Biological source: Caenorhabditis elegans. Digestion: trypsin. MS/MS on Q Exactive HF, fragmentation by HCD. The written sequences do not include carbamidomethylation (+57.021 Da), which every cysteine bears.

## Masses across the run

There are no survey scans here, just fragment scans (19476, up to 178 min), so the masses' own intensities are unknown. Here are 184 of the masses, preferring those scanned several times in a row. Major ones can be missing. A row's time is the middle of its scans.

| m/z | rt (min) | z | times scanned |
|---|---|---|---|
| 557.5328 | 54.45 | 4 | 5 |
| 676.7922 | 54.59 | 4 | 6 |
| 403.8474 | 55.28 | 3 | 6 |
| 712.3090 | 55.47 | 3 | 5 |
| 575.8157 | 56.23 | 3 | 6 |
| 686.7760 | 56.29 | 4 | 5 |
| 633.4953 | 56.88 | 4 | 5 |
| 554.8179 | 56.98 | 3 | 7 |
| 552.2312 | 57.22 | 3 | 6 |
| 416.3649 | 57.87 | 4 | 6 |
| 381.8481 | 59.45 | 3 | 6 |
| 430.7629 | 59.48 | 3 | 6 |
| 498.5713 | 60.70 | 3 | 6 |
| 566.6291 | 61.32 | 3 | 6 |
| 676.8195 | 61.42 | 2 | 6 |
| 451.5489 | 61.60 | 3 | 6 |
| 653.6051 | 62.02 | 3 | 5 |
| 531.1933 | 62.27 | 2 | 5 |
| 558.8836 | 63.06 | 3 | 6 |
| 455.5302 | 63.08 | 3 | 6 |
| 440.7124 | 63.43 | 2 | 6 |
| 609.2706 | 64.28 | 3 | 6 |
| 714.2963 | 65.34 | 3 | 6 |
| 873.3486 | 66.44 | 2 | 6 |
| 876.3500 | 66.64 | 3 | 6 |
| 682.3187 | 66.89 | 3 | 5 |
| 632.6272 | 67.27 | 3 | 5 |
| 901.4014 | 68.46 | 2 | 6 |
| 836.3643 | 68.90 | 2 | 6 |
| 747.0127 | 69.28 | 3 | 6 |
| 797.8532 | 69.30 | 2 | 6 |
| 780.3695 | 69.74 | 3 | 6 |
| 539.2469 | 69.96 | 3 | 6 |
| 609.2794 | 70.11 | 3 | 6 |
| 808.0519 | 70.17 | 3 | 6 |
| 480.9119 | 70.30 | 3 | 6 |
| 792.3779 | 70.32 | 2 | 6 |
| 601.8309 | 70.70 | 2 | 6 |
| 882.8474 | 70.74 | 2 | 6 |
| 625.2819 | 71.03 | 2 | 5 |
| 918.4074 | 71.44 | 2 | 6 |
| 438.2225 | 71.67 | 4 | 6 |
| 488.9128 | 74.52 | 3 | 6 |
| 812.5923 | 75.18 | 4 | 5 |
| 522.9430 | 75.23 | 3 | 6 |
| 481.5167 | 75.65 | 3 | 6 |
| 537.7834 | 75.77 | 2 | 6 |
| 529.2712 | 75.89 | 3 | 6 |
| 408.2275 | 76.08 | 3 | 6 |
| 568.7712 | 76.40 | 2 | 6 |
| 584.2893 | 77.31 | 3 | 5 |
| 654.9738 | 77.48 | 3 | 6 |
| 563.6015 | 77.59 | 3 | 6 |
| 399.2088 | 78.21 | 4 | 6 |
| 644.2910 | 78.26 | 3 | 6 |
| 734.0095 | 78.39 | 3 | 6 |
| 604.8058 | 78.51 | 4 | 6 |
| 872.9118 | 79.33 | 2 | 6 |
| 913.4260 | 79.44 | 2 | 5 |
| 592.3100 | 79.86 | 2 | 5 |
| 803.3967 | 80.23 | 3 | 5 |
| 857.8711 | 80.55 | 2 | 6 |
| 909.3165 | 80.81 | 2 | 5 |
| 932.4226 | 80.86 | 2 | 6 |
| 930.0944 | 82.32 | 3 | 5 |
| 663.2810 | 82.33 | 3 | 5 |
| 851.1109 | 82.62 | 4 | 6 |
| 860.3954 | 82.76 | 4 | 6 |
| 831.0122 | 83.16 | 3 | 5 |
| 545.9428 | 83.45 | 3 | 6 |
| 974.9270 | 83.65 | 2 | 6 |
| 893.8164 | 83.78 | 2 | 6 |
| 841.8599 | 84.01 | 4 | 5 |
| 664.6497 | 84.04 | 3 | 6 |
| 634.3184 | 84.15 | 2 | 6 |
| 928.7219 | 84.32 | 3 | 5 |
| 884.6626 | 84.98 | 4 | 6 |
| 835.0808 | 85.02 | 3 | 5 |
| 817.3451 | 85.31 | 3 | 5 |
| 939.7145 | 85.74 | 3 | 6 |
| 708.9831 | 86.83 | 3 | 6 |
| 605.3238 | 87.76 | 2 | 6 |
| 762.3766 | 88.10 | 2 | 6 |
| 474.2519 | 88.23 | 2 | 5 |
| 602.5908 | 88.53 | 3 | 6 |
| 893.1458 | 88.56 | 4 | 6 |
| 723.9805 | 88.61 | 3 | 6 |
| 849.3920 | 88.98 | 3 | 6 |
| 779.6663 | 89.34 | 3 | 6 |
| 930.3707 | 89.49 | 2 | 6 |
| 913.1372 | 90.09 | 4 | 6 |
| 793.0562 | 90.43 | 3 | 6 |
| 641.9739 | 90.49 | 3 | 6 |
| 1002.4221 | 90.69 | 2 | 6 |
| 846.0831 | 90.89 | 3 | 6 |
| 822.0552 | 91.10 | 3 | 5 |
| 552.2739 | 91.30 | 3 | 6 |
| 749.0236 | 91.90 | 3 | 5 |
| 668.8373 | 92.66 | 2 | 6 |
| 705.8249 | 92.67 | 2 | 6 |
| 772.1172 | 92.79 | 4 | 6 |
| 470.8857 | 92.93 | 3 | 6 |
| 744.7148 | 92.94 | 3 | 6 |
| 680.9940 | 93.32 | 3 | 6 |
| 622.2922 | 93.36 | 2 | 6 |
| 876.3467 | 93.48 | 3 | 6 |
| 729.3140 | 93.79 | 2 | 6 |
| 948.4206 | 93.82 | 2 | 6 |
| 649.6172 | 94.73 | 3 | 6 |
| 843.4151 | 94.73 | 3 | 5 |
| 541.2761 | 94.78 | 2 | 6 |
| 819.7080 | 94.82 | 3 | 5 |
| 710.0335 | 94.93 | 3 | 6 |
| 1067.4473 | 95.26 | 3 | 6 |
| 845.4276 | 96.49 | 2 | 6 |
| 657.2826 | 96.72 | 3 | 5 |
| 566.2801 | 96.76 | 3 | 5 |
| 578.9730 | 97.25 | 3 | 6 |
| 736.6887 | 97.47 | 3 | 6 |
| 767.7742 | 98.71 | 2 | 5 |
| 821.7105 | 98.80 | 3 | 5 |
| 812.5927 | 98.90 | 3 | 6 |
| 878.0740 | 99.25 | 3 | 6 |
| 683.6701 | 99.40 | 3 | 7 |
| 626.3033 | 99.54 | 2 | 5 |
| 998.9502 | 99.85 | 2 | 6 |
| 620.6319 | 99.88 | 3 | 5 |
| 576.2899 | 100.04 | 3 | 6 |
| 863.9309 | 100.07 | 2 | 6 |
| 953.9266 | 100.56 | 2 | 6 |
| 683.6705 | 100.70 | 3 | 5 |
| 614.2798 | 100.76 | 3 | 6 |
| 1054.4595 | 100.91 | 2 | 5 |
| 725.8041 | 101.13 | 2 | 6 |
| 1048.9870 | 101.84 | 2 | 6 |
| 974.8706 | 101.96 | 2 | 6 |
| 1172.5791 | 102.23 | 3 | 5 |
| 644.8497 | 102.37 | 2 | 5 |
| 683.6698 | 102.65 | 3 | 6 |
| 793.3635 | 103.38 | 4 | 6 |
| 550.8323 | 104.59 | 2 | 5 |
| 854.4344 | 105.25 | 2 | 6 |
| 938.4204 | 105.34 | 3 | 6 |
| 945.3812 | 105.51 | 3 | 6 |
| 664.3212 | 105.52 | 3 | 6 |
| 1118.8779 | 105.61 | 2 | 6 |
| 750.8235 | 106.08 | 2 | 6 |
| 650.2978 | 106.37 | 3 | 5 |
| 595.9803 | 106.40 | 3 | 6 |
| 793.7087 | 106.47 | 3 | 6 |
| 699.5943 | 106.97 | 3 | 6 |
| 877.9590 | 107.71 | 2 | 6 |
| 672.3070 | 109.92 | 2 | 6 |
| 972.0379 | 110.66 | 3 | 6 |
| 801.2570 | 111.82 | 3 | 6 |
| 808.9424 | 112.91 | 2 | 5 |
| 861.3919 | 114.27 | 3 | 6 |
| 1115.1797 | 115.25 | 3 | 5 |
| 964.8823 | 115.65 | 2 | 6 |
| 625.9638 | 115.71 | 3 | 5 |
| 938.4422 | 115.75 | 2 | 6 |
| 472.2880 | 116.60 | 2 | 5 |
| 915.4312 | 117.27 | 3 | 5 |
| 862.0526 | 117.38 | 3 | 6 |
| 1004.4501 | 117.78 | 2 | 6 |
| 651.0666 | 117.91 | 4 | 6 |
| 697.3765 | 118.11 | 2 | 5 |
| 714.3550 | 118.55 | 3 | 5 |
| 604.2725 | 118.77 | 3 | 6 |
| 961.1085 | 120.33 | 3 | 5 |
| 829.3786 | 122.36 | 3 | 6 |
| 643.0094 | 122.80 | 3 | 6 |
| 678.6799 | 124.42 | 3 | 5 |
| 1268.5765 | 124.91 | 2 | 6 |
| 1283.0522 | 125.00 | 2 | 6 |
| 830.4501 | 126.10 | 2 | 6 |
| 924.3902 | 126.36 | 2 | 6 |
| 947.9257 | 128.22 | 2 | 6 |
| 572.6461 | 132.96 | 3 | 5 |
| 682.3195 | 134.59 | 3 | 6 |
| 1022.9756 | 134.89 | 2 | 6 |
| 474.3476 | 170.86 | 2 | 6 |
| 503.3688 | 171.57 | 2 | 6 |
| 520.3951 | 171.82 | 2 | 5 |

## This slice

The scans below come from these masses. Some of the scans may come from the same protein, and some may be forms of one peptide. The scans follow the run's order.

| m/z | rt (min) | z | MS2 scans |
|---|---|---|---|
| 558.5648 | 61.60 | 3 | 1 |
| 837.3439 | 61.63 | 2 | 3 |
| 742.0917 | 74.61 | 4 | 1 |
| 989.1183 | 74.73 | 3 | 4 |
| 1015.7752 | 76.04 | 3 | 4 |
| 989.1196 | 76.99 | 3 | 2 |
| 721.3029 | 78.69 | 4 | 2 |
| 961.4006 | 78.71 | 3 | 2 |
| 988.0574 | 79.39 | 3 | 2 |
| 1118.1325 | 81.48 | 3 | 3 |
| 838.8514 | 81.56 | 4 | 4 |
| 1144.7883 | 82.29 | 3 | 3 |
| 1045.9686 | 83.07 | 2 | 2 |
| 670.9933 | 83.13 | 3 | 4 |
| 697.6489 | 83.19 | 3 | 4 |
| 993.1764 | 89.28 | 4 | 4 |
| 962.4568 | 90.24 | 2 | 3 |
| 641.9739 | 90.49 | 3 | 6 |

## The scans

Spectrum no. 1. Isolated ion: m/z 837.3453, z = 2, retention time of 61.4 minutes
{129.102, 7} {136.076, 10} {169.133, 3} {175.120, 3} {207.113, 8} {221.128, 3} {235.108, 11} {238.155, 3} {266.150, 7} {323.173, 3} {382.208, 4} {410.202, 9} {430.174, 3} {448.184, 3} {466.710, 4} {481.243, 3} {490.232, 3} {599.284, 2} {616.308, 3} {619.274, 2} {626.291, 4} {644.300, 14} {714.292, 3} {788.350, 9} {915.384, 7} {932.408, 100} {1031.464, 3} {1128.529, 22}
Rank 1: YASGS[Phospho]PVPSEENSNR, 0.95
Protein: AO13 ankyrin (unc-44, Q17343)
What each peak is: Y immonium = 136.076; y1 = 175.120; a2 = 207.113; b2 = 235.108; b5-H3PO4 = 448.184; y8++ = 466.710; y4 = 490.232; y11-H3PO4++ = 599.284; y5 = 619.274; b7-H3PO4 = 644.300; prec-H3PO4++ = 788.350; y8-NH3 = 915.384; y8 = 932.408; y9 = 1031.464; y10 = 1128.529

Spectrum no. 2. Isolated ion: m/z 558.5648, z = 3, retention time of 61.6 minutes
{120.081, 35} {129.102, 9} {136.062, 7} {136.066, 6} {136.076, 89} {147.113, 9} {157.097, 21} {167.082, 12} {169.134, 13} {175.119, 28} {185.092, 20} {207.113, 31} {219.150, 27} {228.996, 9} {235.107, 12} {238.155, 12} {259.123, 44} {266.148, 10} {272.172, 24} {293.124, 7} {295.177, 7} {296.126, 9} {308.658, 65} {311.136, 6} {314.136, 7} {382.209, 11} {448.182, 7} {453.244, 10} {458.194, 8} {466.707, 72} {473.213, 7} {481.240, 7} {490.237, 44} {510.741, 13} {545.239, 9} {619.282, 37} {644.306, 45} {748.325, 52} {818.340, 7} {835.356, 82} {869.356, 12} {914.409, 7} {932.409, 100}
The same neutral mass as scan 1, at another charge and at about the same time. The peaks in common include that scan's b2, y1, y4, y5, y8 and y8++.
Rank 1: YASGS[Phospho]PVPSEENSNR, 0.85; else YAS[Phospho]GSPVPSEENSNR, 0.15
Localization is not certain.
Protein: AO13 ankyrin (unc-44, Q17343)
What each peak is (top candidate): Y immonium = 136.076; internal PS-CO = 157.097; internal PS-H2O = 167.082; y1 = 175.119; internal PS = 185.092; a2 = 207.113; b2 = 235.107; internal PSE-H2O = 296.126; internal PSE = 314.136; b5-H3PO4 = 448.182; y8-NH3++ = 458.194; y8++ = 466.707; y4-NH3 = 473.213; y4 = 490.237; b6-H3PO4 = 545.239; y5 = 619.282; b7-H3PO4 = 644.306; y6 = 748.325; y7 = 835.356; y8-H2O = 914.409; y8 = 932.409

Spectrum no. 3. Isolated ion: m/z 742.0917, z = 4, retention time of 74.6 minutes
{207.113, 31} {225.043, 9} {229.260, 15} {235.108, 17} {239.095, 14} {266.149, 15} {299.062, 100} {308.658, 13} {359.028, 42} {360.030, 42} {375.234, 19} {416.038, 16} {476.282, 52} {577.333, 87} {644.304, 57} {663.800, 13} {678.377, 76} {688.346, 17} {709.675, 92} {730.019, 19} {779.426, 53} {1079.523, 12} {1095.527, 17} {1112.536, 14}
Rank 1: YASGS[Phospho]PVPSEENSNRVTETTTTTTVTR, 0.70; else YAS[Phospho]GSPVPSEENSNRVTETTTTTTVTR, 0.15
Localization is not certain.
Protein: AO13 ankyrin (unc-44, Q17343)
What each peak is (top candidate): a2 = 207.113; b2 = 235.108; y3 = 375.234; y4 = 476.282; y5 = 577.333; b7-H3PO4 = 644.304; y6 = 678.377; y19+++ = 709.675; y7 = 779.426; y20++ = 1112.536

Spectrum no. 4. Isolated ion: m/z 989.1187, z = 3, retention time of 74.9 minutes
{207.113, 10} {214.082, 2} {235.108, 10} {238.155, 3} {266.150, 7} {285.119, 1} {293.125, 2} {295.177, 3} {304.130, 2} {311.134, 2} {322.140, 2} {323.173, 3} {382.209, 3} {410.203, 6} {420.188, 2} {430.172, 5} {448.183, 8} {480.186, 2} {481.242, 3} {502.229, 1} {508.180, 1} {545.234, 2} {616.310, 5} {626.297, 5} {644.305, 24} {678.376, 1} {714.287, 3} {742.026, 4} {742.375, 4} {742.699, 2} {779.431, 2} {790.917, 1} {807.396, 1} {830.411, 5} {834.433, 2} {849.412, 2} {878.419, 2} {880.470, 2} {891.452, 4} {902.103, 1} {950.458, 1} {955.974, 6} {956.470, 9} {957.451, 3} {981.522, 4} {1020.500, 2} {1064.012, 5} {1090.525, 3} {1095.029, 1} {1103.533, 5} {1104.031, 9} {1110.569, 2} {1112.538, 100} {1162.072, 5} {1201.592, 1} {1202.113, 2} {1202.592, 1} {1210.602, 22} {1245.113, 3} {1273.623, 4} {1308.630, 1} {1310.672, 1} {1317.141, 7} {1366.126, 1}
Rank 1: YASGS[Phospho]PVPSEENSNRVTETTTTTTVTR, 0.99
Protein: AO13 ankyrin (unc-44, Q17343)
What each peak is: a2 = 207.113; b2 = 235.108; b3-H2O = 304.130; b3 = 322.140; b5-H3PO4 = 448.183; b6-H3PO4 = 545.234; b7-H3PO4 = 644.305; y6 = 678.376; y7 = 779.431; y14++ = 790.917; y15++ = 834.433; y8 = 880.470; y16++ = 891.452; y17++ = 955.974; prec-H3PO4+++ = 956.470; y9 = 981.522; y18++ = 1020.500; y19++ = 1064.012; y20-H2O++ = 1103.533; y20-NH3++ = 1104.031; y10 = 1110.569; y20++ = 1112.538; y21++ = 1162.072; y22-H2O++ = 1201.592; y22++ = 1210.602; y23-H3PO4++ = 1245.113; y24-H3PO4++ = 1273.623; y12 = 1310.672; y25-H3PO4++ = 1317.141; y25++ = 1366.126

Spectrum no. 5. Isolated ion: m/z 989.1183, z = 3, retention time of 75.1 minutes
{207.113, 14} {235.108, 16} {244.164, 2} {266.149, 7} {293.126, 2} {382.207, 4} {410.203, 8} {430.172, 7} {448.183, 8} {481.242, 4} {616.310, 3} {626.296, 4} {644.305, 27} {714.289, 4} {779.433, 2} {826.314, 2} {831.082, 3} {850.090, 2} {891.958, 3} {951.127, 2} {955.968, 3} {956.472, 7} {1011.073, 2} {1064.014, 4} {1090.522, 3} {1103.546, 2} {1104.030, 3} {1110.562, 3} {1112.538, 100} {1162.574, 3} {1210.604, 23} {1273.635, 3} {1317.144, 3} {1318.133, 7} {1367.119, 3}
Same precursor as scan 4 and at about the same time. Recurring here: that scan's b2, y7, y10, y17++, y19++, y20++ and y22++.
Rank 1: YASGS[Phospho]PVPSEENSNRVTETTTTTTVTR, 0.80; else YAS[Phospho]GSPVPSEENSNRVTETTTTTTVTR, 0.05
Localization is not certain.
Protein: AO13 ankyrin (unc-44, Q17343)
What each peak is (top candidate): a2 = 207.113; b2 = 235.108; b5-H3PO4 = 448.183; b7-H3PO4 = 644.305; y7 = 779.433; y17++ = 955.968; prec-H3PO4+++ = 956.472; y19++ = 1064.014; y20-H2O++ = 1103.546; y20-NH3++ = 1104.030; y10 = 1110.562; y20++ = 1112.538; y22++ = 1210.604; y24-H3PO4++ = 1273.635; y25-H3PO4++ = 1317.144

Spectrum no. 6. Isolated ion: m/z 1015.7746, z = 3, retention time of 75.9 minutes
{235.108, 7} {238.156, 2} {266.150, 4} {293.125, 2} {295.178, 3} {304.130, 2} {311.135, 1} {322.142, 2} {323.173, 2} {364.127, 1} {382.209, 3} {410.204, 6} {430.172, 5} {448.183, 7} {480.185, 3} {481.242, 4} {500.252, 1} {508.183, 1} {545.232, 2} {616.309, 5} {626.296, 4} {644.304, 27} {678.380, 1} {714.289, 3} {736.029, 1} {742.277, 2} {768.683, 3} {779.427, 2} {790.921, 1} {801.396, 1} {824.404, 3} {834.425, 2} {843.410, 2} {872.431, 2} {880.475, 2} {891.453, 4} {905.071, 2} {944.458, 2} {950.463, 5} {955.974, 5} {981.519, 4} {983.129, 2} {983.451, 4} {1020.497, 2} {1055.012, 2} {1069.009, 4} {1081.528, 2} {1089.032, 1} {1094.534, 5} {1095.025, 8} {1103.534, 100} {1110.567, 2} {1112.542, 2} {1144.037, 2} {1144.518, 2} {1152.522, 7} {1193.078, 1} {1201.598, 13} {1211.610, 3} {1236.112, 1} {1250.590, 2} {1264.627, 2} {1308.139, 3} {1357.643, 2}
Relative to scan 4, this peptide measures about 79.97 Da heavier. Recurring here: that scan's y8, y9, y10, y14++, y15++, y16++, y17++ and y18++. Moved by the same mass, divided by the ion's charge: that scan's y20++ to 1152.522, y22++ to 1250.590.
Rank 1: YASGS[Phospho]PVPS[Phospho]EENSNRVTETTTTTTVTR, 0.95
Protein: AO13 ankyrin (unc-44, Q17343)
What each peak is: b2 = 235.108; b3-H2O = 304.130; b3 = 322.142; internal S[Phospho]PV = 364.127; b5-H3PO4 = 448.183; b6-H3PO4 = 545.232; b7-H3PO4 = 644.304; y6 = 678.380; a7 = 714.289; b7 = 742.277; y7 = 779.427; y14++ = 790.921; y15++ = 834.425; y8 = 880.475; y16++ = 891.453; y17++ = 955.974; y9 = 981.519; y18++ = 1020.497; y19-H3PO4++ = 1055.012; y20-H3PO4++ = 1103.534; y10 = 1110.567; y20++ = 1152.522; y22-H3PO4++ = 1201.598; y11 = 1211.610; y22++ = 1250.590

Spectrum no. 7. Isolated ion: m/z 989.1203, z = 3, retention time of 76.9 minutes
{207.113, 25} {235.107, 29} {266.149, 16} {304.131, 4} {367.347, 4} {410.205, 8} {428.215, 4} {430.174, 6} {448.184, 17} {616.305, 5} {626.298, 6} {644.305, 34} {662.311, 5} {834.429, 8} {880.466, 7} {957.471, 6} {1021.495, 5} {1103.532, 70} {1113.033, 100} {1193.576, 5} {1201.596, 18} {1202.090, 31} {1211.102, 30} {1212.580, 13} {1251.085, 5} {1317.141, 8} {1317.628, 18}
Rank 1: YASGSPVPS[Phospho]EENSNRVTETTTTTTVTR, 0.35; else YASGSPVPSEENSNRVT[Phospho]ETTTTTTVTR, 0.05; else YASGSPVPSEENSNRVTET[Phospho]TTTTTVTR, 0.05; else YASGSPVPSEENS[Phospho]NRVTETTTTTTVTR, 0.05; else something unlisted, 0.50
Localization is not certain.
Protein: AO13 ankyrin (unc-44, Q17343), if the peptide is right
What each peak is (top candidate): a2 = 207.113; b2 = 235.107; b3-H2O = 304.131; b5-H2O = 448.184; b7-H2O = 644.305; b7 = 662.311; y15++ = 834.429; y8 = 880.466; y20-H3PO4++ = 1103.532; y22-H3PO4++ = 1201.596; y22-H3PO4++ 13C = 1202.090; y25-H3PO4++ = 1317.141

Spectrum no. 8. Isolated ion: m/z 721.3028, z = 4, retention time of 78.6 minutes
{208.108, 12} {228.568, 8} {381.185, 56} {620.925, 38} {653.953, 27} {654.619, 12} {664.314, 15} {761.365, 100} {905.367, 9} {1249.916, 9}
Rank 1: EEDDSHVIESHEYTSS[Phospho]PVPSEDSVK, 0.25; else EEDDSHVIESHEYTS[Phospho]SPVPSEDSVK, 0.10; else EEDDSHVIESHEY[Phospho]TSSPVPSEDSVK, 0.10; else EEDDS[Phospho]HVIESHEYTSSPVPSEDSVK, 0.05; else something unlisted, 0.50
Localization is not certain.
Protein: AO13 ankyrin (unc-44, Q17343), if the peptide is right
What each peak is (top candidate): y7++ = 381.185; y6 = 664.314; y7 = 761.365

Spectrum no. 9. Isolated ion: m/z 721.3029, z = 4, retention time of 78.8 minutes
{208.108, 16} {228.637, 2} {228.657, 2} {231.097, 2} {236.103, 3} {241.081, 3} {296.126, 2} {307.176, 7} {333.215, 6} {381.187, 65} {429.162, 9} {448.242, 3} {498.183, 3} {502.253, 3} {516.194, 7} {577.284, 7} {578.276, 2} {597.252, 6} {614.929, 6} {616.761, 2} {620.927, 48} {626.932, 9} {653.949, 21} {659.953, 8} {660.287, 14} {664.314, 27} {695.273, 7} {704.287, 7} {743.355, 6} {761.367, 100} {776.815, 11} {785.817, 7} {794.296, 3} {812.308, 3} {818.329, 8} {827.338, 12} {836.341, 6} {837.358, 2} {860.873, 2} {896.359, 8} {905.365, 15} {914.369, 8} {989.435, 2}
Rank 1: EEDDSHVIESHEYTSS[Phospho]PVPSEDSVK, 0.65; else EEDDSHVIESHEYTS[Phospho]SPVPSEDSVK, 0.15; else something unlisted, 0.20
Localization is not certain.
Protein: AO13 ankyrin (unc-44, Q17343), if the peptide is right
What each peak is (top candidate): a2 = 231.097; b2-H2O = 241.081; y3 = 333.215; y7++ = 381.187; internal PSED = 429.162; y4 = 448.242; internal PSEDS = 516.194; y5 = 577.284; y11-H2O++ = 597.252; y6 = 664.314; b12++ = 704.287; y7-H2O = 743.355; y7 = 761.367; b13-H2O++ = 776.815; b13++ = 785.817; b7-H2O = 794.296; b7 = 812.308; b14-H2O++ = 827.338; b14++ = 836.341; b16-H3PO4++ = 914.369

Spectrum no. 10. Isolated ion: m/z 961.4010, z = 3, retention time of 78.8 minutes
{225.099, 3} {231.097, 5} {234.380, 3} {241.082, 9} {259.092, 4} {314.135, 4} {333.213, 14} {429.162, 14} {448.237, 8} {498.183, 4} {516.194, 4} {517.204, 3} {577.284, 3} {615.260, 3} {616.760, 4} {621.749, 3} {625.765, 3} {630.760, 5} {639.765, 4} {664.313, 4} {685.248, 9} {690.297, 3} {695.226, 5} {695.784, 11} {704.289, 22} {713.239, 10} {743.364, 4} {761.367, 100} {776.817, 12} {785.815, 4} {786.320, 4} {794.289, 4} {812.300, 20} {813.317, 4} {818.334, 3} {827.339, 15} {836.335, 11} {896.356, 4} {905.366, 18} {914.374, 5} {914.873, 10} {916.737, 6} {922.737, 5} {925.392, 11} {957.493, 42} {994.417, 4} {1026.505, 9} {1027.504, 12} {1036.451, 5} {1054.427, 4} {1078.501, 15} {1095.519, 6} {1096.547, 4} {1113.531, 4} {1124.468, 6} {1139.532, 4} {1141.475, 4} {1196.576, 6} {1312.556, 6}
Rank 1: EEDDSHVIESHEYTSS[Phospho]PVPSEDSVK, 0.95
Protein: AO13 ankyrin (unc-44, Q17343)
What each peak is: internal SH = 225.099; a2 = 231.097; b2-H2O = 241.082; b2 = 259.092; internal PSE = 314.135; y3 = 333.213; internal PSED = 429.162; y4 = 448.237; internal PSEDS = 516.194; internal SHEY = 517.204; y5 = 577.284; internal PSEDSV = 615.260; b11-H2O++ = 630.760; b11++ = 639.765; y6 = 664.313; b6-H2O = 695.226; b12++ = 704.289; b6 = 713.239; y7-H2O = 743.364; y7 = 761.367; b13-H2O++ = 776.817; b13++ = 785.815; b13++ 13C = 786.320; b7-H2O = 794.289; b7 = 812.300; b14-H2O++ = 827.339; b14++ = 836.335; b16-H3PO4++ = 914.374; y16++ = 914.873; b8 = 925.392; y9 = 957.493; y10-H3PO4 = 1026.505; y10-H3PO4 13C = 1027.504; b9 = 1054.427; y11-H3PO4 = 1113.531; y10 = 1124.468; b10 = 1141.475; y12 = 1312.556

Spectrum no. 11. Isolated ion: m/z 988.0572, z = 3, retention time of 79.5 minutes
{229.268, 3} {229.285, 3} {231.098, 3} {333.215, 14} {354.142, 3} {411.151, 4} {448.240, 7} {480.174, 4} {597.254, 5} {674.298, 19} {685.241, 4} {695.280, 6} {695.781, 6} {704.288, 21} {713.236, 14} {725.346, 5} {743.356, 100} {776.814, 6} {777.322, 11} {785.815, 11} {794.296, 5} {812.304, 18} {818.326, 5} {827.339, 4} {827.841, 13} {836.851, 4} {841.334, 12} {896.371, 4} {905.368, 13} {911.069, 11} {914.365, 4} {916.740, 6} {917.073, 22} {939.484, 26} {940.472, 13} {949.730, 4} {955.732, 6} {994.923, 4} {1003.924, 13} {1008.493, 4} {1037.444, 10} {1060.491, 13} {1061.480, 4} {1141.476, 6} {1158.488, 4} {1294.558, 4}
Rank 1: EEDDSHVIESHEYTSS[Phospho]PVPS[Phospho]EDSVK, 0.40; else EEDDSHVIESHEYT[Phospho]SSPVPS[Phospho]EDSVK, 0.25; else EEDDSHVIES[Phospho]HEYTSSPVPS[Phospho]EDSVK, 0.20; else something unlisted, 0.15
Localization is not certain.
Protein: AO13 ankyrin (unc-44, Q17343)
What each peak is (top candidate): a2 = 231.098; y3 = 333.215; internal ESH = 354.142; y4 = 448.240; y11-H3PO4++ = 597.254; a6 = 685.241; b12-H2O++ = 695.280; b12-H2O++ 13C = 695.781; b12++ = 704.288; b6 = 713.236; y7-H3PO4 = 743.356; b13-H2O++ = 776.814; b13-H2O++ 13C = 777.322; b13++ = 785.815; b7-H2O = 794.296; b7 = 812.304; b14-H2O++ = 827.339; y7 = 841.334; b16-H3PO4++ = 914.365; y9-H3PO4 = 939.484; y9 = 1037.444; b10 = 1141.476; y12-H3PO4 = 1294.558

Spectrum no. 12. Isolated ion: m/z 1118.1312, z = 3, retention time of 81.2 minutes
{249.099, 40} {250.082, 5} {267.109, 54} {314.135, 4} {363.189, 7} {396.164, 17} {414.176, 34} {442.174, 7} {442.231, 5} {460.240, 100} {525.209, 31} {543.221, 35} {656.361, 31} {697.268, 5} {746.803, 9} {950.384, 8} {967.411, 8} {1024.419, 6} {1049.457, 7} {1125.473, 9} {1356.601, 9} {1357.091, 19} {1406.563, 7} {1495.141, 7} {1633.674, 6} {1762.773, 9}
Rank 1: EHFEPEDDQEHVVESQEYSASGS[Phospho]PVPSEK, 0.70; else EHFEPEDDQEHVVESQEYSAS[Phospho]GSPVPSEK, 0.15; else something unlisted, 0.15
Localization is not certain.
Protein: AO13 ankyrin (unc-44, Q17343)
What each peak is (top candidate): b2-H2O = 249.099; b2 = 267.109; internal PSE = 314.135; y3 = 363.189; b3-H2O = 396.164; b3 = 414.176; y4-H2O = 442.231; y4 = 460.240; b4-H2O = 525.209; b4 = 543.221; y6 = 656.361; b11++ = 697.268; b12++ = 746.803; y9-NH3 = 950.384; y9 = 967.411; b17-NH3++ = 1024.419; y11 = 1125.473; y25-H3PO4++ = 1356.601; y25-H3PO4++ 13C = 1357.091

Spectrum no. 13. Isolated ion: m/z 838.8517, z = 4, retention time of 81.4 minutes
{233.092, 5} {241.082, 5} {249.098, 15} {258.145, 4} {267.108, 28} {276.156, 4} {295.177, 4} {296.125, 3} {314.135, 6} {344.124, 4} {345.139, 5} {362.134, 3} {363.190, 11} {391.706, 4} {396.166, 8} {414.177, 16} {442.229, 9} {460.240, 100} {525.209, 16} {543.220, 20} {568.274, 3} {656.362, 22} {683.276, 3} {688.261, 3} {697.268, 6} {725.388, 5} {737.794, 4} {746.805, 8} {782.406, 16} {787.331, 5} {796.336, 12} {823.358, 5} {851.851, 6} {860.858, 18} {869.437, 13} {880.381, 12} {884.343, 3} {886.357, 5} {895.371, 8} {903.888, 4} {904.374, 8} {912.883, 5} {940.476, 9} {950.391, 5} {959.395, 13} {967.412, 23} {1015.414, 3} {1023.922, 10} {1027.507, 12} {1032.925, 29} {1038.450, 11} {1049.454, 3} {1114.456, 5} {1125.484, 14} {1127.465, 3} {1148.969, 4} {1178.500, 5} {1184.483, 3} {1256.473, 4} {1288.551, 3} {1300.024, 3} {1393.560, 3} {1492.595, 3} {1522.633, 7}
Rank 1: EHFEPEDDQEHVVESQEYSASGS[Phospho]PVPSEK, 0.99
Protein: AO13 ankyrin (unc-44, Q17343)
What each peak is: b2-H2O = 249.098; y2-H2O = 258.145; b2 = 267.108; y2 = 276.156; internal PSE-H2O = 296.125; internal PSE = 314.135; internal ESQ = 345.139; y3 = 363.190; y8-H3PO4++ = 391.706; b3-H2O = 396.166; b3 = 414.177; y4-H2O = 442.229; y4 = 460.240; b4-H2O = 525.209; b4 = 543.220; y6 = 656.362; b11-H2O++ = 688.261; b11++ = 697.268; y7-H3PO4 = 725.388; b12-H2O++ = 737.794; b12++ = 746.805; y8-H3PO4 = 782.406; b13-H2O++ = 787.331; b13++ = 796.336; y7 = 823.358; b14-H2O++ = 851.851; b14++ = 860.858; y9-H3PO4 = 869.437; y8 = 880.381; b7 = 884.343; b15-H2O++ = 895.371; b15++ = 904.374; y10-H3PO4 = 940.476; y9-NH3 = 950.391; b16-H2O++ = 959.395; y9 = 967.412; b17-H2O++ = 1023.922; y11-H3PO4 = 1027.507; b17++ = 1032.925; y10 = 1038.450; b18++ = 1114.456; y11 = 1125.484; b19-H2O++ = 1148.969; b20-H2O++ = 1184.483; b10 = 1256.473; y12 = 1288.551; b23-H3PO4++ = 1300.024; b12 = 1492.595

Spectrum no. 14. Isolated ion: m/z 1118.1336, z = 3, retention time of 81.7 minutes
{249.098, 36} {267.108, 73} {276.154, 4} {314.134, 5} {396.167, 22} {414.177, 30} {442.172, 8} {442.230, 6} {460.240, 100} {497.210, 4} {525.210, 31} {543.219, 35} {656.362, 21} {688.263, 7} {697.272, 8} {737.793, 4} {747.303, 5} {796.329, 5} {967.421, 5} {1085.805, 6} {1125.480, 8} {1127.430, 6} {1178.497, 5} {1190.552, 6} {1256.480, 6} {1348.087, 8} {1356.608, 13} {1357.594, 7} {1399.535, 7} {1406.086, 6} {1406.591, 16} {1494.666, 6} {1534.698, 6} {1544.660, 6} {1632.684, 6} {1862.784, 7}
The same neutral mass as scan 13, at another charge and at about the same time. The peaks in common include that scan's b10, b11++, b13++, y2, y4, y6, y9 and y11.
Rank 1: EHFEPEDDQEHVVESQEYSASGS[Phospho]PVPSEK, 0.75; else EHFEPEDDQEHVVESQEYSAS[Phospho]GSPVPSEK, 0.20
Localization is not certain.
Protein: AO13 ankyrin (unc-44, Q17343)
What each peak is (top candidate): b2-H2O = 249.098; b2 = 267.108; y2 = 276.154; internal PSE = 314.134; b3-H2O = 396.167; b3 = 414.177; y4-H2O = 442.230; y4 = 460.240; b4-H2O = 525.210; b4 = 543.219; y6 = 656.362; b11-H2O++ = 688.263; b11++ = 697.272; b12-H2O++ = 737.793; b13++ = 796.329; y9 = 967.421; y11 = 1125.480; b9 = 1127.430; y12-H3PO4 = 1190.552; b10 = 1256.480; y25-H3PO4++ = 1356.608; y27-H3PO4++ = 1494.666; y15-H3PO4 = 1534.698; y15 = 1632.684

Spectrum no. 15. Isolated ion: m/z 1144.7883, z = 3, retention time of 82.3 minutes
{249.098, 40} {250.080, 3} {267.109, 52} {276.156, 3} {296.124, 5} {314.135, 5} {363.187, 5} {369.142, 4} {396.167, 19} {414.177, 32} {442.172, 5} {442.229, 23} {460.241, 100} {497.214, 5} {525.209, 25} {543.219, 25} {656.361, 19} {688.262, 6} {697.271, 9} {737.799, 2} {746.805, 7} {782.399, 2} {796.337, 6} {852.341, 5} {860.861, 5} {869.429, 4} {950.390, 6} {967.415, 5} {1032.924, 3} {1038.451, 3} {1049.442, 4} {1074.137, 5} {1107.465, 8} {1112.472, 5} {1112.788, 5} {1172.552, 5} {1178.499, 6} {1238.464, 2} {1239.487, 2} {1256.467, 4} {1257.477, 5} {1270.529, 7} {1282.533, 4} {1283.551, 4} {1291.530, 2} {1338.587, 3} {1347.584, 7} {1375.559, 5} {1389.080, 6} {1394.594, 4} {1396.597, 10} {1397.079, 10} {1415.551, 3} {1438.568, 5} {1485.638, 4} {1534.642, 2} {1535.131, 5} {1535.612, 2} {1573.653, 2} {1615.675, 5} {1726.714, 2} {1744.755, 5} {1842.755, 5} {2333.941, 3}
Relative to scan 13, the neutral mass is about 79.97 Da heavier. Recurring here: scan 13's b14++, b17++, y2, y3, y4, y6, y9 and y10.
Rank 1: EHFEPEDDQEHVVESQEYS[Phospho]ASGS[Phospho]PVPSEK, 0.80; else EHFEPEDDQEHVVESQEY[Phospho]SASGS[Phospho]PVPSEK, 0.10; else EHFEPEDDQEHVVESQEYS[Phospho]AS[Phospho]GSPVPSEK, 0.05
Localization is not certain.
Protein: AO13 ankyrin (unc-44, Q17343)
What each peak is (top candidate): b2-H2O = 249.098; b2 = 267.109; y2 = 276.156; internal PSE-H2O = 296.124; internal PSE = 314.135; y3 = 363.187; b3-H2O = 396.167; b3 = 414.177; y4-H2O = 442.229; y4 = 460.241; b4-H2O = 525.209; b4 = 543.219; y6 = 656.361; b11-H2O++ = 688.262; b11++ = 697.271; b12-H2O++ = 737.799; b12++ = 746.805; y8-H3PO4 = 782.399; b13++ = 796.337; b14-NH3++ = 852.341; b14++ = 860.861; y9-H3PO4 = 869.429; y9-NH3 = 950.390; y9 = 967.415; b17++ = 1032.924; y10 = 1038.451; y11-H3PO4 = 1107.465; b10-H2O = 1238.464; b10 = 1256.467; b10 13C = 1257.477; y12-H3PO4 = 1270.529; y25-H3PO4++ = 1396.597; y27-H3PO4++ = 1534.642; y27-H3PO4++ 13C = 1535.131; b13-H2O = 1573.653

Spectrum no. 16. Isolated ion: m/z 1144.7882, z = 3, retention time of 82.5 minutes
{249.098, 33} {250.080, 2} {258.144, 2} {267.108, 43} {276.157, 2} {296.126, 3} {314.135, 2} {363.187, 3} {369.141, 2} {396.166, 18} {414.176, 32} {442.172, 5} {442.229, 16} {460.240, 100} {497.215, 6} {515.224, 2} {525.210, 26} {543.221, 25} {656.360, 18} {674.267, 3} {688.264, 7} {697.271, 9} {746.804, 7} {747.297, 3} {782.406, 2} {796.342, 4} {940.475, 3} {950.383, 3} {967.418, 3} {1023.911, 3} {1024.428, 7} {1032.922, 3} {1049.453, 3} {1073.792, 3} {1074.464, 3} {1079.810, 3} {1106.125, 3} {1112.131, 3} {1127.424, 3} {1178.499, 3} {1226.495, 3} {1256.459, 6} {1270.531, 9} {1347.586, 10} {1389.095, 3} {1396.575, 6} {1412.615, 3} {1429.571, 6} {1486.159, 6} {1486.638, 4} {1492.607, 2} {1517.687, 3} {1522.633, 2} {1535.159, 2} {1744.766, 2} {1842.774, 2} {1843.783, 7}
Relative to scan 13, this peptide measures about 79.97 Da heavier. Shared peaks include that scan's b12++, b13++, b17++, y2, y3, y4, y6 and y9.
Rank 1: EHFEPEDDQEHVVESQEYS[Phospho]ASGS[Phospho]PVPSEK, 0.55; else EHFEPEDDQEHVVESQEY[Phospho]SASGS[Phospho]PVPSEK, 0.30; else something unlisted, 0.15
Localization is not certain.
Protein: AO13 ankyrin (unc-44, Q17343)
What each peak is (top candidate): b2-H2O = 249.098; y2-H2O = 258.144; b2 = 267.108; y2 = 276.157; internal PSE-H2O = 296.126; internal PSE = 314.135; y3 = 363.187; b3-H2O = 396.166; b3 = 414.176; y4-H2O = 442.229; y4 = 460.240; a4 = 515.224; b4-H2O = 525.210; b4 = 543.221; y6 = 656.360; b11-H2O++ = 688.264; b11++ = 697.271; b12++ = 746.804; y8-H3PO4 = 782.406; b13++ = 796.342; y10-H3PO4 = 940.475; y9-NH3 = 950.383; y9 = 967.418; b17-H2O++ = 1023.911; b17-NH3++ = 1024.428; b17++ = 1032.922; prec-H3PO4+++ = 1112.131; b9 = 1127.424; b10 = 1256.459; y12-H3PO4 = 1270.531; y25-H3PO4++ = 1396.575; b12 = 1492.607; y17-H3PO4 = 1842.774

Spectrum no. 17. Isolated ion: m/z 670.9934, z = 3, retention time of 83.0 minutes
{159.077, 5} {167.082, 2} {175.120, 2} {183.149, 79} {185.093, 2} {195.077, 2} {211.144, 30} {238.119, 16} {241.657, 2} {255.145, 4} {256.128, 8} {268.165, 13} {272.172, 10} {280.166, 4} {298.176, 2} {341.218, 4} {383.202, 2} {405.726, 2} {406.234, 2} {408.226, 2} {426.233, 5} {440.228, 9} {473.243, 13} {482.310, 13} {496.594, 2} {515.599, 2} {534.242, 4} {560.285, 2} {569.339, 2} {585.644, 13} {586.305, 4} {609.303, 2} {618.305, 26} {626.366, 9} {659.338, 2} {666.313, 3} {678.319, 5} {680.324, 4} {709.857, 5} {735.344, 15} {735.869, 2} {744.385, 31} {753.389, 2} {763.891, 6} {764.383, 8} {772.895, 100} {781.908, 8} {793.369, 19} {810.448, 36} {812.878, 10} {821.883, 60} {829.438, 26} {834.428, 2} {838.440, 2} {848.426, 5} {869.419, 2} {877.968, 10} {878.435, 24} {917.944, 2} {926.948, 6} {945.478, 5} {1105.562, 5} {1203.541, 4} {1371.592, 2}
Rank 1: ASPLGPERPES[Phospho]PSGSPLPR, 0.99
Protein: AO13 ankyrin (unc-44, Q17343)
What each peak is: b2 = 159.077; internal SP-H2O = 167.082; y1 = 175.120; internal PL-CO = 183.149; internal SP = 185.093; internal PL = 211.144; b3-H2O = 238.119; y4++ = 241.657; y2-NH3 = 255.145; b3 = 256.128; internal PLG = 268.165; y2 = 272.172; internal SPL-H2O = 280.166; internal SPL = 298.176; internal PER = 383.202; y8++ = 405.726; b5-H2O = 408.226; b5 = 426.233; internal GPER = 440.228; y4 = 482.310; y5 = 569.339; internal PERPE = 609.303; y17+++ = 618.305; y6 = 626.366; y12++ = 680.324; y14-H3PO4++ = 744.385; y15-H3PO4++ = 772.895; y14++ = 793.369; y8 = 810.448; y15-H2O++ = 812.878; y15++ = 821.883; y16-H3PO4++ = 829.438; y16-H2O++ = 869.419; y17-H3PO4++ = 877.968; y16++ = 878.435; y17-H2O++ = 917.944; y17++ = 926.948; y11-H3PO4 = 1105.562; y11 = 1203.541

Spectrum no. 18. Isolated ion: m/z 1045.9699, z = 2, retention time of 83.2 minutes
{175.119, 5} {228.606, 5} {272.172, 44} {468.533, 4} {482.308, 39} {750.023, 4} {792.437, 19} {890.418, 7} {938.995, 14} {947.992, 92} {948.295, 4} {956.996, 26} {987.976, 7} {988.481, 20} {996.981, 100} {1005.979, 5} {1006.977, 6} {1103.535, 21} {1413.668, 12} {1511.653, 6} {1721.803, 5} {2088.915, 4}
Rank 1: ASPLGPERPES[Phospho]PSGS[Phospho]PLPR, 0.40; else AS[Phospho]PLGPERPESPSGS[Phospho]PLPR, 0.15; else something unlisted, 0.45
Localization is not certain.
Protein: AO13 ankyrin (unc-44, Q17343), if the peptide is right
What each peak is (top candidate): y1 = 175.119; y2 = 272.172; y4 = 482.308; y8-H3PO4 = 792.437; y8 = 890.418; prec-H3PO4++ = 996.981; b11-H3PO4 = 1103.535; b15-H3PO4 = 1511.653; b17-H3PO4 = 1721.803

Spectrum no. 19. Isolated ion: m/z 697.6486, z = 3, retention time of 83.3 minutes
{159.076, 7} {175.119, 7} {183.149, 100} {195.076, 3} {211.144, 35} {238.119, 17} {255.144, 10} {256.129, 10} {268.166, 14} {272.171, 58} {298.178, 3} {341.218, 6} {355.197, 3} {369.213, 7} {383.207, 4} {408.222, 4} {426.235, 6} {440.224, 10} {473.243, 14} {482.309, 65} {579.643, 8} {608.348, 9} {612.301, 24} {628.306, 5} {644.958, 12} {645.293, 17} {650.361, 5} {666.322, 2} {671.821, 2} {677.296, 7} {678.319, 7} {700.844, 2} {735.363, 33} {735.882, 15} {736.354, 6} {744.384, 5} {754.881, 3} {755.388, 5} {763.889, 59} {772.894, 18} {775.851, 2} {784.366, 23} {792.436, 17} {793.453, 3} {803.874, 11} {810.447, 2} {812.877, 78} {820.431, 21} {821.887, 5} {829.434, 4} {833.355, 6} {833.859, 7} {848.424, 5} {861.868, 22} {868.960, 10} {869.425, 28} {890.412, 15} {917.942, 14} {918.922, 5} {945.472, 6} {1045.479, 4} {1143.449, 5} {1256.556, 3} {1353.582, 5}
Compared with scan 17, this peptide measures about 79.97 Da heavier. Recurring here: scan 17's b2, b3, b5, y1, y2 and y4. Moved by the same mass, divided by the ion's charge: scan 17's y8 to 890.412, y14++ to 833.355, y15++ to 861.868, y17+++ to 644.958.
Rank 1: ASPLGPERPES[Phospho]PSGS[Phospho]PLPR, 0.95
Protein: AO13 ankyrin (unc-44, Q17343)
What each peak is: b2 = 159.076; y1 = 175.119; internal PL-CO = 183.149; internal PL = 211.144; b3-H2O = 238.119; y2-NH3 = 255.144; b3 = 256.129; internal PLG = 268.166; y2 = 272.171; internal SPL = 298.178; a4 = 341.218; internal SPLG = 355.197; b4 = 369.213; b5-H2O = 408.222; b5 = 426.235; internal GPER = 440.224; y4 = 482.309; y6-H3PO4 = 608.348; y17+++ = 644.958; y17+++ 13C = 645.293; internal PLGPER = 650.361; y14-H3PO4++ = 784.366; y8-H3PO4 = 792.436; y15-H3PO4++ = 812.877; y14++ = 833.355; y14++ 13C = 833.859; y15++ = 861.868; y16-H3PO4++ = 869.425; y8 = 890.412; y17-H3PO4++ = 917.942

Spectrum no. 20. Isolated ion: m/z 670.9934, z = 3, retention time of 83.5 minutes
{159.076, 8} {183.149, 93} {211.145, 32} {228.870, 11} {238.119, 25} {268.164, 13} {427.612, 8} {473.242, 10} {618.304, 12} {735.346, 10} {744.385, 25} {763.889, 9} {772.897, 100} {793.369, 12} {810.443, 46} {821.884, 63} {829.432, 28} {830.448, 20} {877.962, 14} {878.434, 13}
The same precursor as scan 17. Recurring here: that scan's b2, y8, y14++, y15++ and y17+++.
Rank 1: ASPLGPERPES[Phospho]PSGSPLPR, 0.90
Protein: AO13 ankyrin (unc-44, Q17343)
What each peak is: b2 = 159.076; internal PL-CO = 183.149; internal PL = 211.145; b3-H2O = 238.119; internal PLG = 268.164; y17+++ = 618.304; y14-H3PO4++ = 744.385; y15-H3PO4++ = 772.897; y14++ = 793.369; y8 = 810.443; y15++ = 821.884; y16-H3PO4++ = 829.432; y17-H3PO4++ = 877.962

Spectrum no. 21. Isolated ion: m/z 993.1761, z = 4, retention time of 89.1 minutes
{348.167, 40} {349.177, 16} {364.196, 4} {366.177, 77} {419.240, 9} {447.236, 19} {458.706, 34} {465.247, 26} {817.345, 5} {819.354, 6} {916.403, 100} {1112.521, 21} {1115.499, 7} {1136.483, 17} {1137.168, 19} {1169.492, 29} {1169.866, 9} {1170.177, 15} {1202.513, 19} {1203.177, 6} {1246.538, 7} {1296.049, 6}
Rank 1: EHVVPDEEIDSGRM[Oxidation]DELEKYSSES[Phospho]PVPPEEDSSR, 0.30; else EHVVPDEEIDSGRM[Oxidation]DELEKY[Phospho]SSESPVPPEEDSSR, 0.10; else EHVVPDEEIDS[Phospho]GRM[Oxidation]DELEKYSSESPVPPEEDSSR, 0.05; else EHVVPDEEIDSGRM[Oxidation]DELEKYSS[Phospho]ESPVPPEEDSSR, 0.05; else something unlisted, 0.50
Localization is not certain.
Protein: AO13 ankyrin (unc-44, Q17343), if the peptide is right
What each peak is (top candidate): b3-H2O = 348.167; b3 = 366.177; b4-H2O = 447.236; y8++ = 458.706; b4 = 465.247; y7 = 819.354; y8 = 916.403; y10 = 1112.521; b30+++ = 1169.492

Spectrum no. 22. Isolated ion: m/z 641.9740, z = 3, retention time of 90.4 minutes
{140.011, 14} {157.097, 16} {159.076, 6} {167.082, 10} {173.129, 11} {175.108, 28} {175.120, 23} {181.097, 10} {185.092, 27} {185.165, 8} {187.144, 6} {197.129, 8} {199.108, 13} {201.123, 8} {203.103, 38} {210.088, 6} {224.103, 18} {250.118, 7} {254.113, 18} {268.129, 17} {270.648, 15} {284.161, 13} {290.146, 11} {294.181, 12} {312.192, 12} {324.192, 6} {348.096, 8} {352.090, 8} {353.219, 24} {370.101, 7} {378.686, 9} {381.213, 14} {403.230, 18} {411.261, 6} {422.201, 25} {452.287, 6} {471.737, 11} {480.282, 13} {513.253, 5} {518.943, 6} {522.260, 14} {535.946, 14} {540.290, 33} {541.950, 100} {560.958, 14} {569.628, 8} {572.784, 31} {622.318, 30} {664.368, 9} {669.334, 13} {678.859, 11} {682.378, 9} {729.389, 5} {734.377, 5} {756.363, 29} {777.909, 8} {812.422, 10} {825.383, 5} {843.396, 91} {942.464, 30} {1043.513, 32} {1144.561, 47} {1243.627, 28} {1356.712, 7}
Rank 1: TTS[Phospho]PTIVTTVSSEHLDR, 0.95
Protein: AO13 ankyrin (unc-44, Q17343)
What each peak is: internal VT-CO = 173.129; a2 = 175.108; y1 = 175.120; internal PT-H2O = 181.097; b2-H2O = 185.092; internal PT = 199.108; internal VT = 201.123; b2 = 203.103; y4++ = 270.648; y2 = 290.146; internal PTI-H2O = 294.181; internal PTI = 312.192; b3-H2O = 352.090; b3 = 370.101; y6++ = 378.686; y3 = 403.230; internal PTIV = 411.261; y7++ = 422.201; y8++ = 471.737; y9-H2O++ = 513.253; y14+++ = 518.943; y9++ = 522.260; y4 = 540.290; y10++ = 572.784; y11++ = 622.318; y5 = 669.334; y12++ = 678.859; b7-H3PO4 = 682.378; y13++ = 729.389; y6 = 756.363; y14++ = 777.909; y15-H3PO4++ = 812.422; y7-H2O = 825.383; y7 = 843.396; y8 = 942.464; y9 = 1043.513; y10 = 1144.561; y11 = 1243.627; y12 = 1356.712

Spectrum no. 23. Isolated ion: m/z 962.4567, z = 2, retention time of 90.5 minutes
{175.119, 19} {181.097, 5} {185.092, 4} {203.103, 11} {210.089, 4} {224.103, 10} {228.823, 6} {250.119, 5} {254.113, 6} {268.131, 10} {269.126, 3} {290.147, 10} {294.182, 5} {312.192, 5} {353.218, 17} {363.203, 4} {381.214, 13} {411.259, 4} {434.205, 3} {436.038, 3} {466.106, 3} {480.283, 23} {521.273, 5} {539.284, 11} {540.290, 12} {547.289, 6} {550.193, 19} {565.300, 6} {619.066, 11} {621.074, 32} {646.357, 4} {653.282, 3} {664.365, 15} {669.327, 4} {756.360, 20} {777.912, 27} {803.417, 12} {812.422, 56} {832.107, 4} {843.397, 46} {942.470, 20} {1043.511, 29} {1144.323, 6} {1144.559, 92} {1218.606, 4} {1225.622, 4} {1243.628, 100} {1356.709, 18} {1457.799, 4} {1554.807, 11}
Same neutral mass as scan 22, at another charge and at about the same time. Shared peaks include scan 22's y6, y7, y8, y9, y10, y11, y12 and y14++.
Rank 1: TTS[Phospho]PTIVTTVSSEHLDR, 0.98
Protein: AO13 ankyrin (unc-44, Q17343)
What each peak is: y1 = 175.119; b2-H2O = 185.092; b2 = 203.103; y2 = 290.147; internal PTI-H2O = 294.182; internal PTI = 312.192; internal PTIV = 411.259; y4 = 540.290; b5-H2O = 550.193; y5 = 669.327; y6 = 756.360; y14++ = 777.912; y15-H3PO4++ = 812.422; y7 = 843.397; y8 = 942.470; y9 = 1043.511; y10 = 1144.559; y11-H2O = 1225.622; y11 = 1243.628; y12 = 1356.709; y14 = 1554.807

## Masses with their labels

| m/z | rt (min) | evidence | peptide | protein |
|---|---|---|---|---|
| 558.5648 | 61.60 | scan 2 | YASGS[Phospho]PVPSEENSNR (site uncertain) | unc-44 |
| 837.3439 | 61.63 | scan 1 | YASGS[Phospho]PVPSEENSNR | unc-44 |
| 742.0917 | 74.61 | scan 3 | YASGS[Phospho]PVPSEENSNRVTETTTTTTVTR (site uncertain) | unc-44 |
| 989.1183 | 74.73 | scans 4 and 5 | YASGS[Phospho]PVPSEENSNRVTETTTTTTVTR | unc-44 |
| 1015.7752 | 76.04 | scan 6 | YASGS[Phospho]PVPS[Phospho]EENSNRVTETTTTTTVTR | unc-44 |
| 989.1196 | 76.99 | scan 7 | YASGSPVPS[Phospho]EENSNRVTETTTTTTVTR (only a guess) | unc-44, if the peptide is right |
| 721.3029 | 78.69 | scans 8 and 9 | EEDDSHVIESHEYTSS[Phospho]PVPSEDSVK (uncertain) | unc-44, if the peptide is right |
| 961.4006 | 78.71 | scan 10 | EEDDSHVIESHEYTSS[Phospho]PVPSEDSVK | unc-44 |
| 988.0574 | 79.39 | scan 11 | EEDDSHVIESHEYTSS[Phospho]PVPS[Phospho]EDSVK (site uncertain) | unc-44 |
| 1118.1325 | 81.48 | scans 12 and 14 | EHFEPEDDQEHVVESQEYSASGS[Phospho]PVPSEK (site uncertain) | unc-44 |
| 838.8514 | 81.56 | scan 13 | EHFEPEDDQEHVVESQEYSASGS[Phospho]PVPSEK | unc-44 |
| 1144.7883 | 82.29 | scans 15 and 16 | EHFEPEDDQEHVVESQEYS[Phospho]ASGS[Phospho]PVPSEK (site uncertain) | unc-44 |
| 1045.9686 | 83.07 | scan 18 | ASPLGPERPES[Phospho]PSGS[Phospho]PLPR (only a guess) | unc-44, if the peptide is right |
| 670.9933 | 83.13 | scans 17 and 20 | ASPLGPERPES[Phospho]PSGSPLPR | unc-44 |
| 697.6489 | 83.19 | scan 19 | ASPLGPERPES[Phospho]PSGS[Phospho]PLPR | unc-44 |
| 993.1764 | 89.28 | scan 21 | EHVVPDEEIDSGRM[Oxidation]DELEKYSSES[Phospho]PVPPEEDSSR (only a guess) | unc-44, if the peptide is right |
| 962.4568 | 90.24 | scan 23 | TTS[Phospho]PTIVTTVSSEHLDR | unc-44 |
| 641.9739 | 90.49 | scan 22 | TTS[Phospho]PTIVTTVSSEHLDR | unc-44 |

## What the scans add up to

- Scans 1, 2, 3, 4, 5, 6, 10, 11, 12, 13, 14, 15, 16, 17, 19, 20, 22 and 23: 6 peptides of AO13 ankyrin (unc-44, Q17343). These scans cover residues 5489-5505, 5520-5563 and 5629-5684 of its 6994 residues. Scans 7, 8, 9, 18 and 21 may belong here too.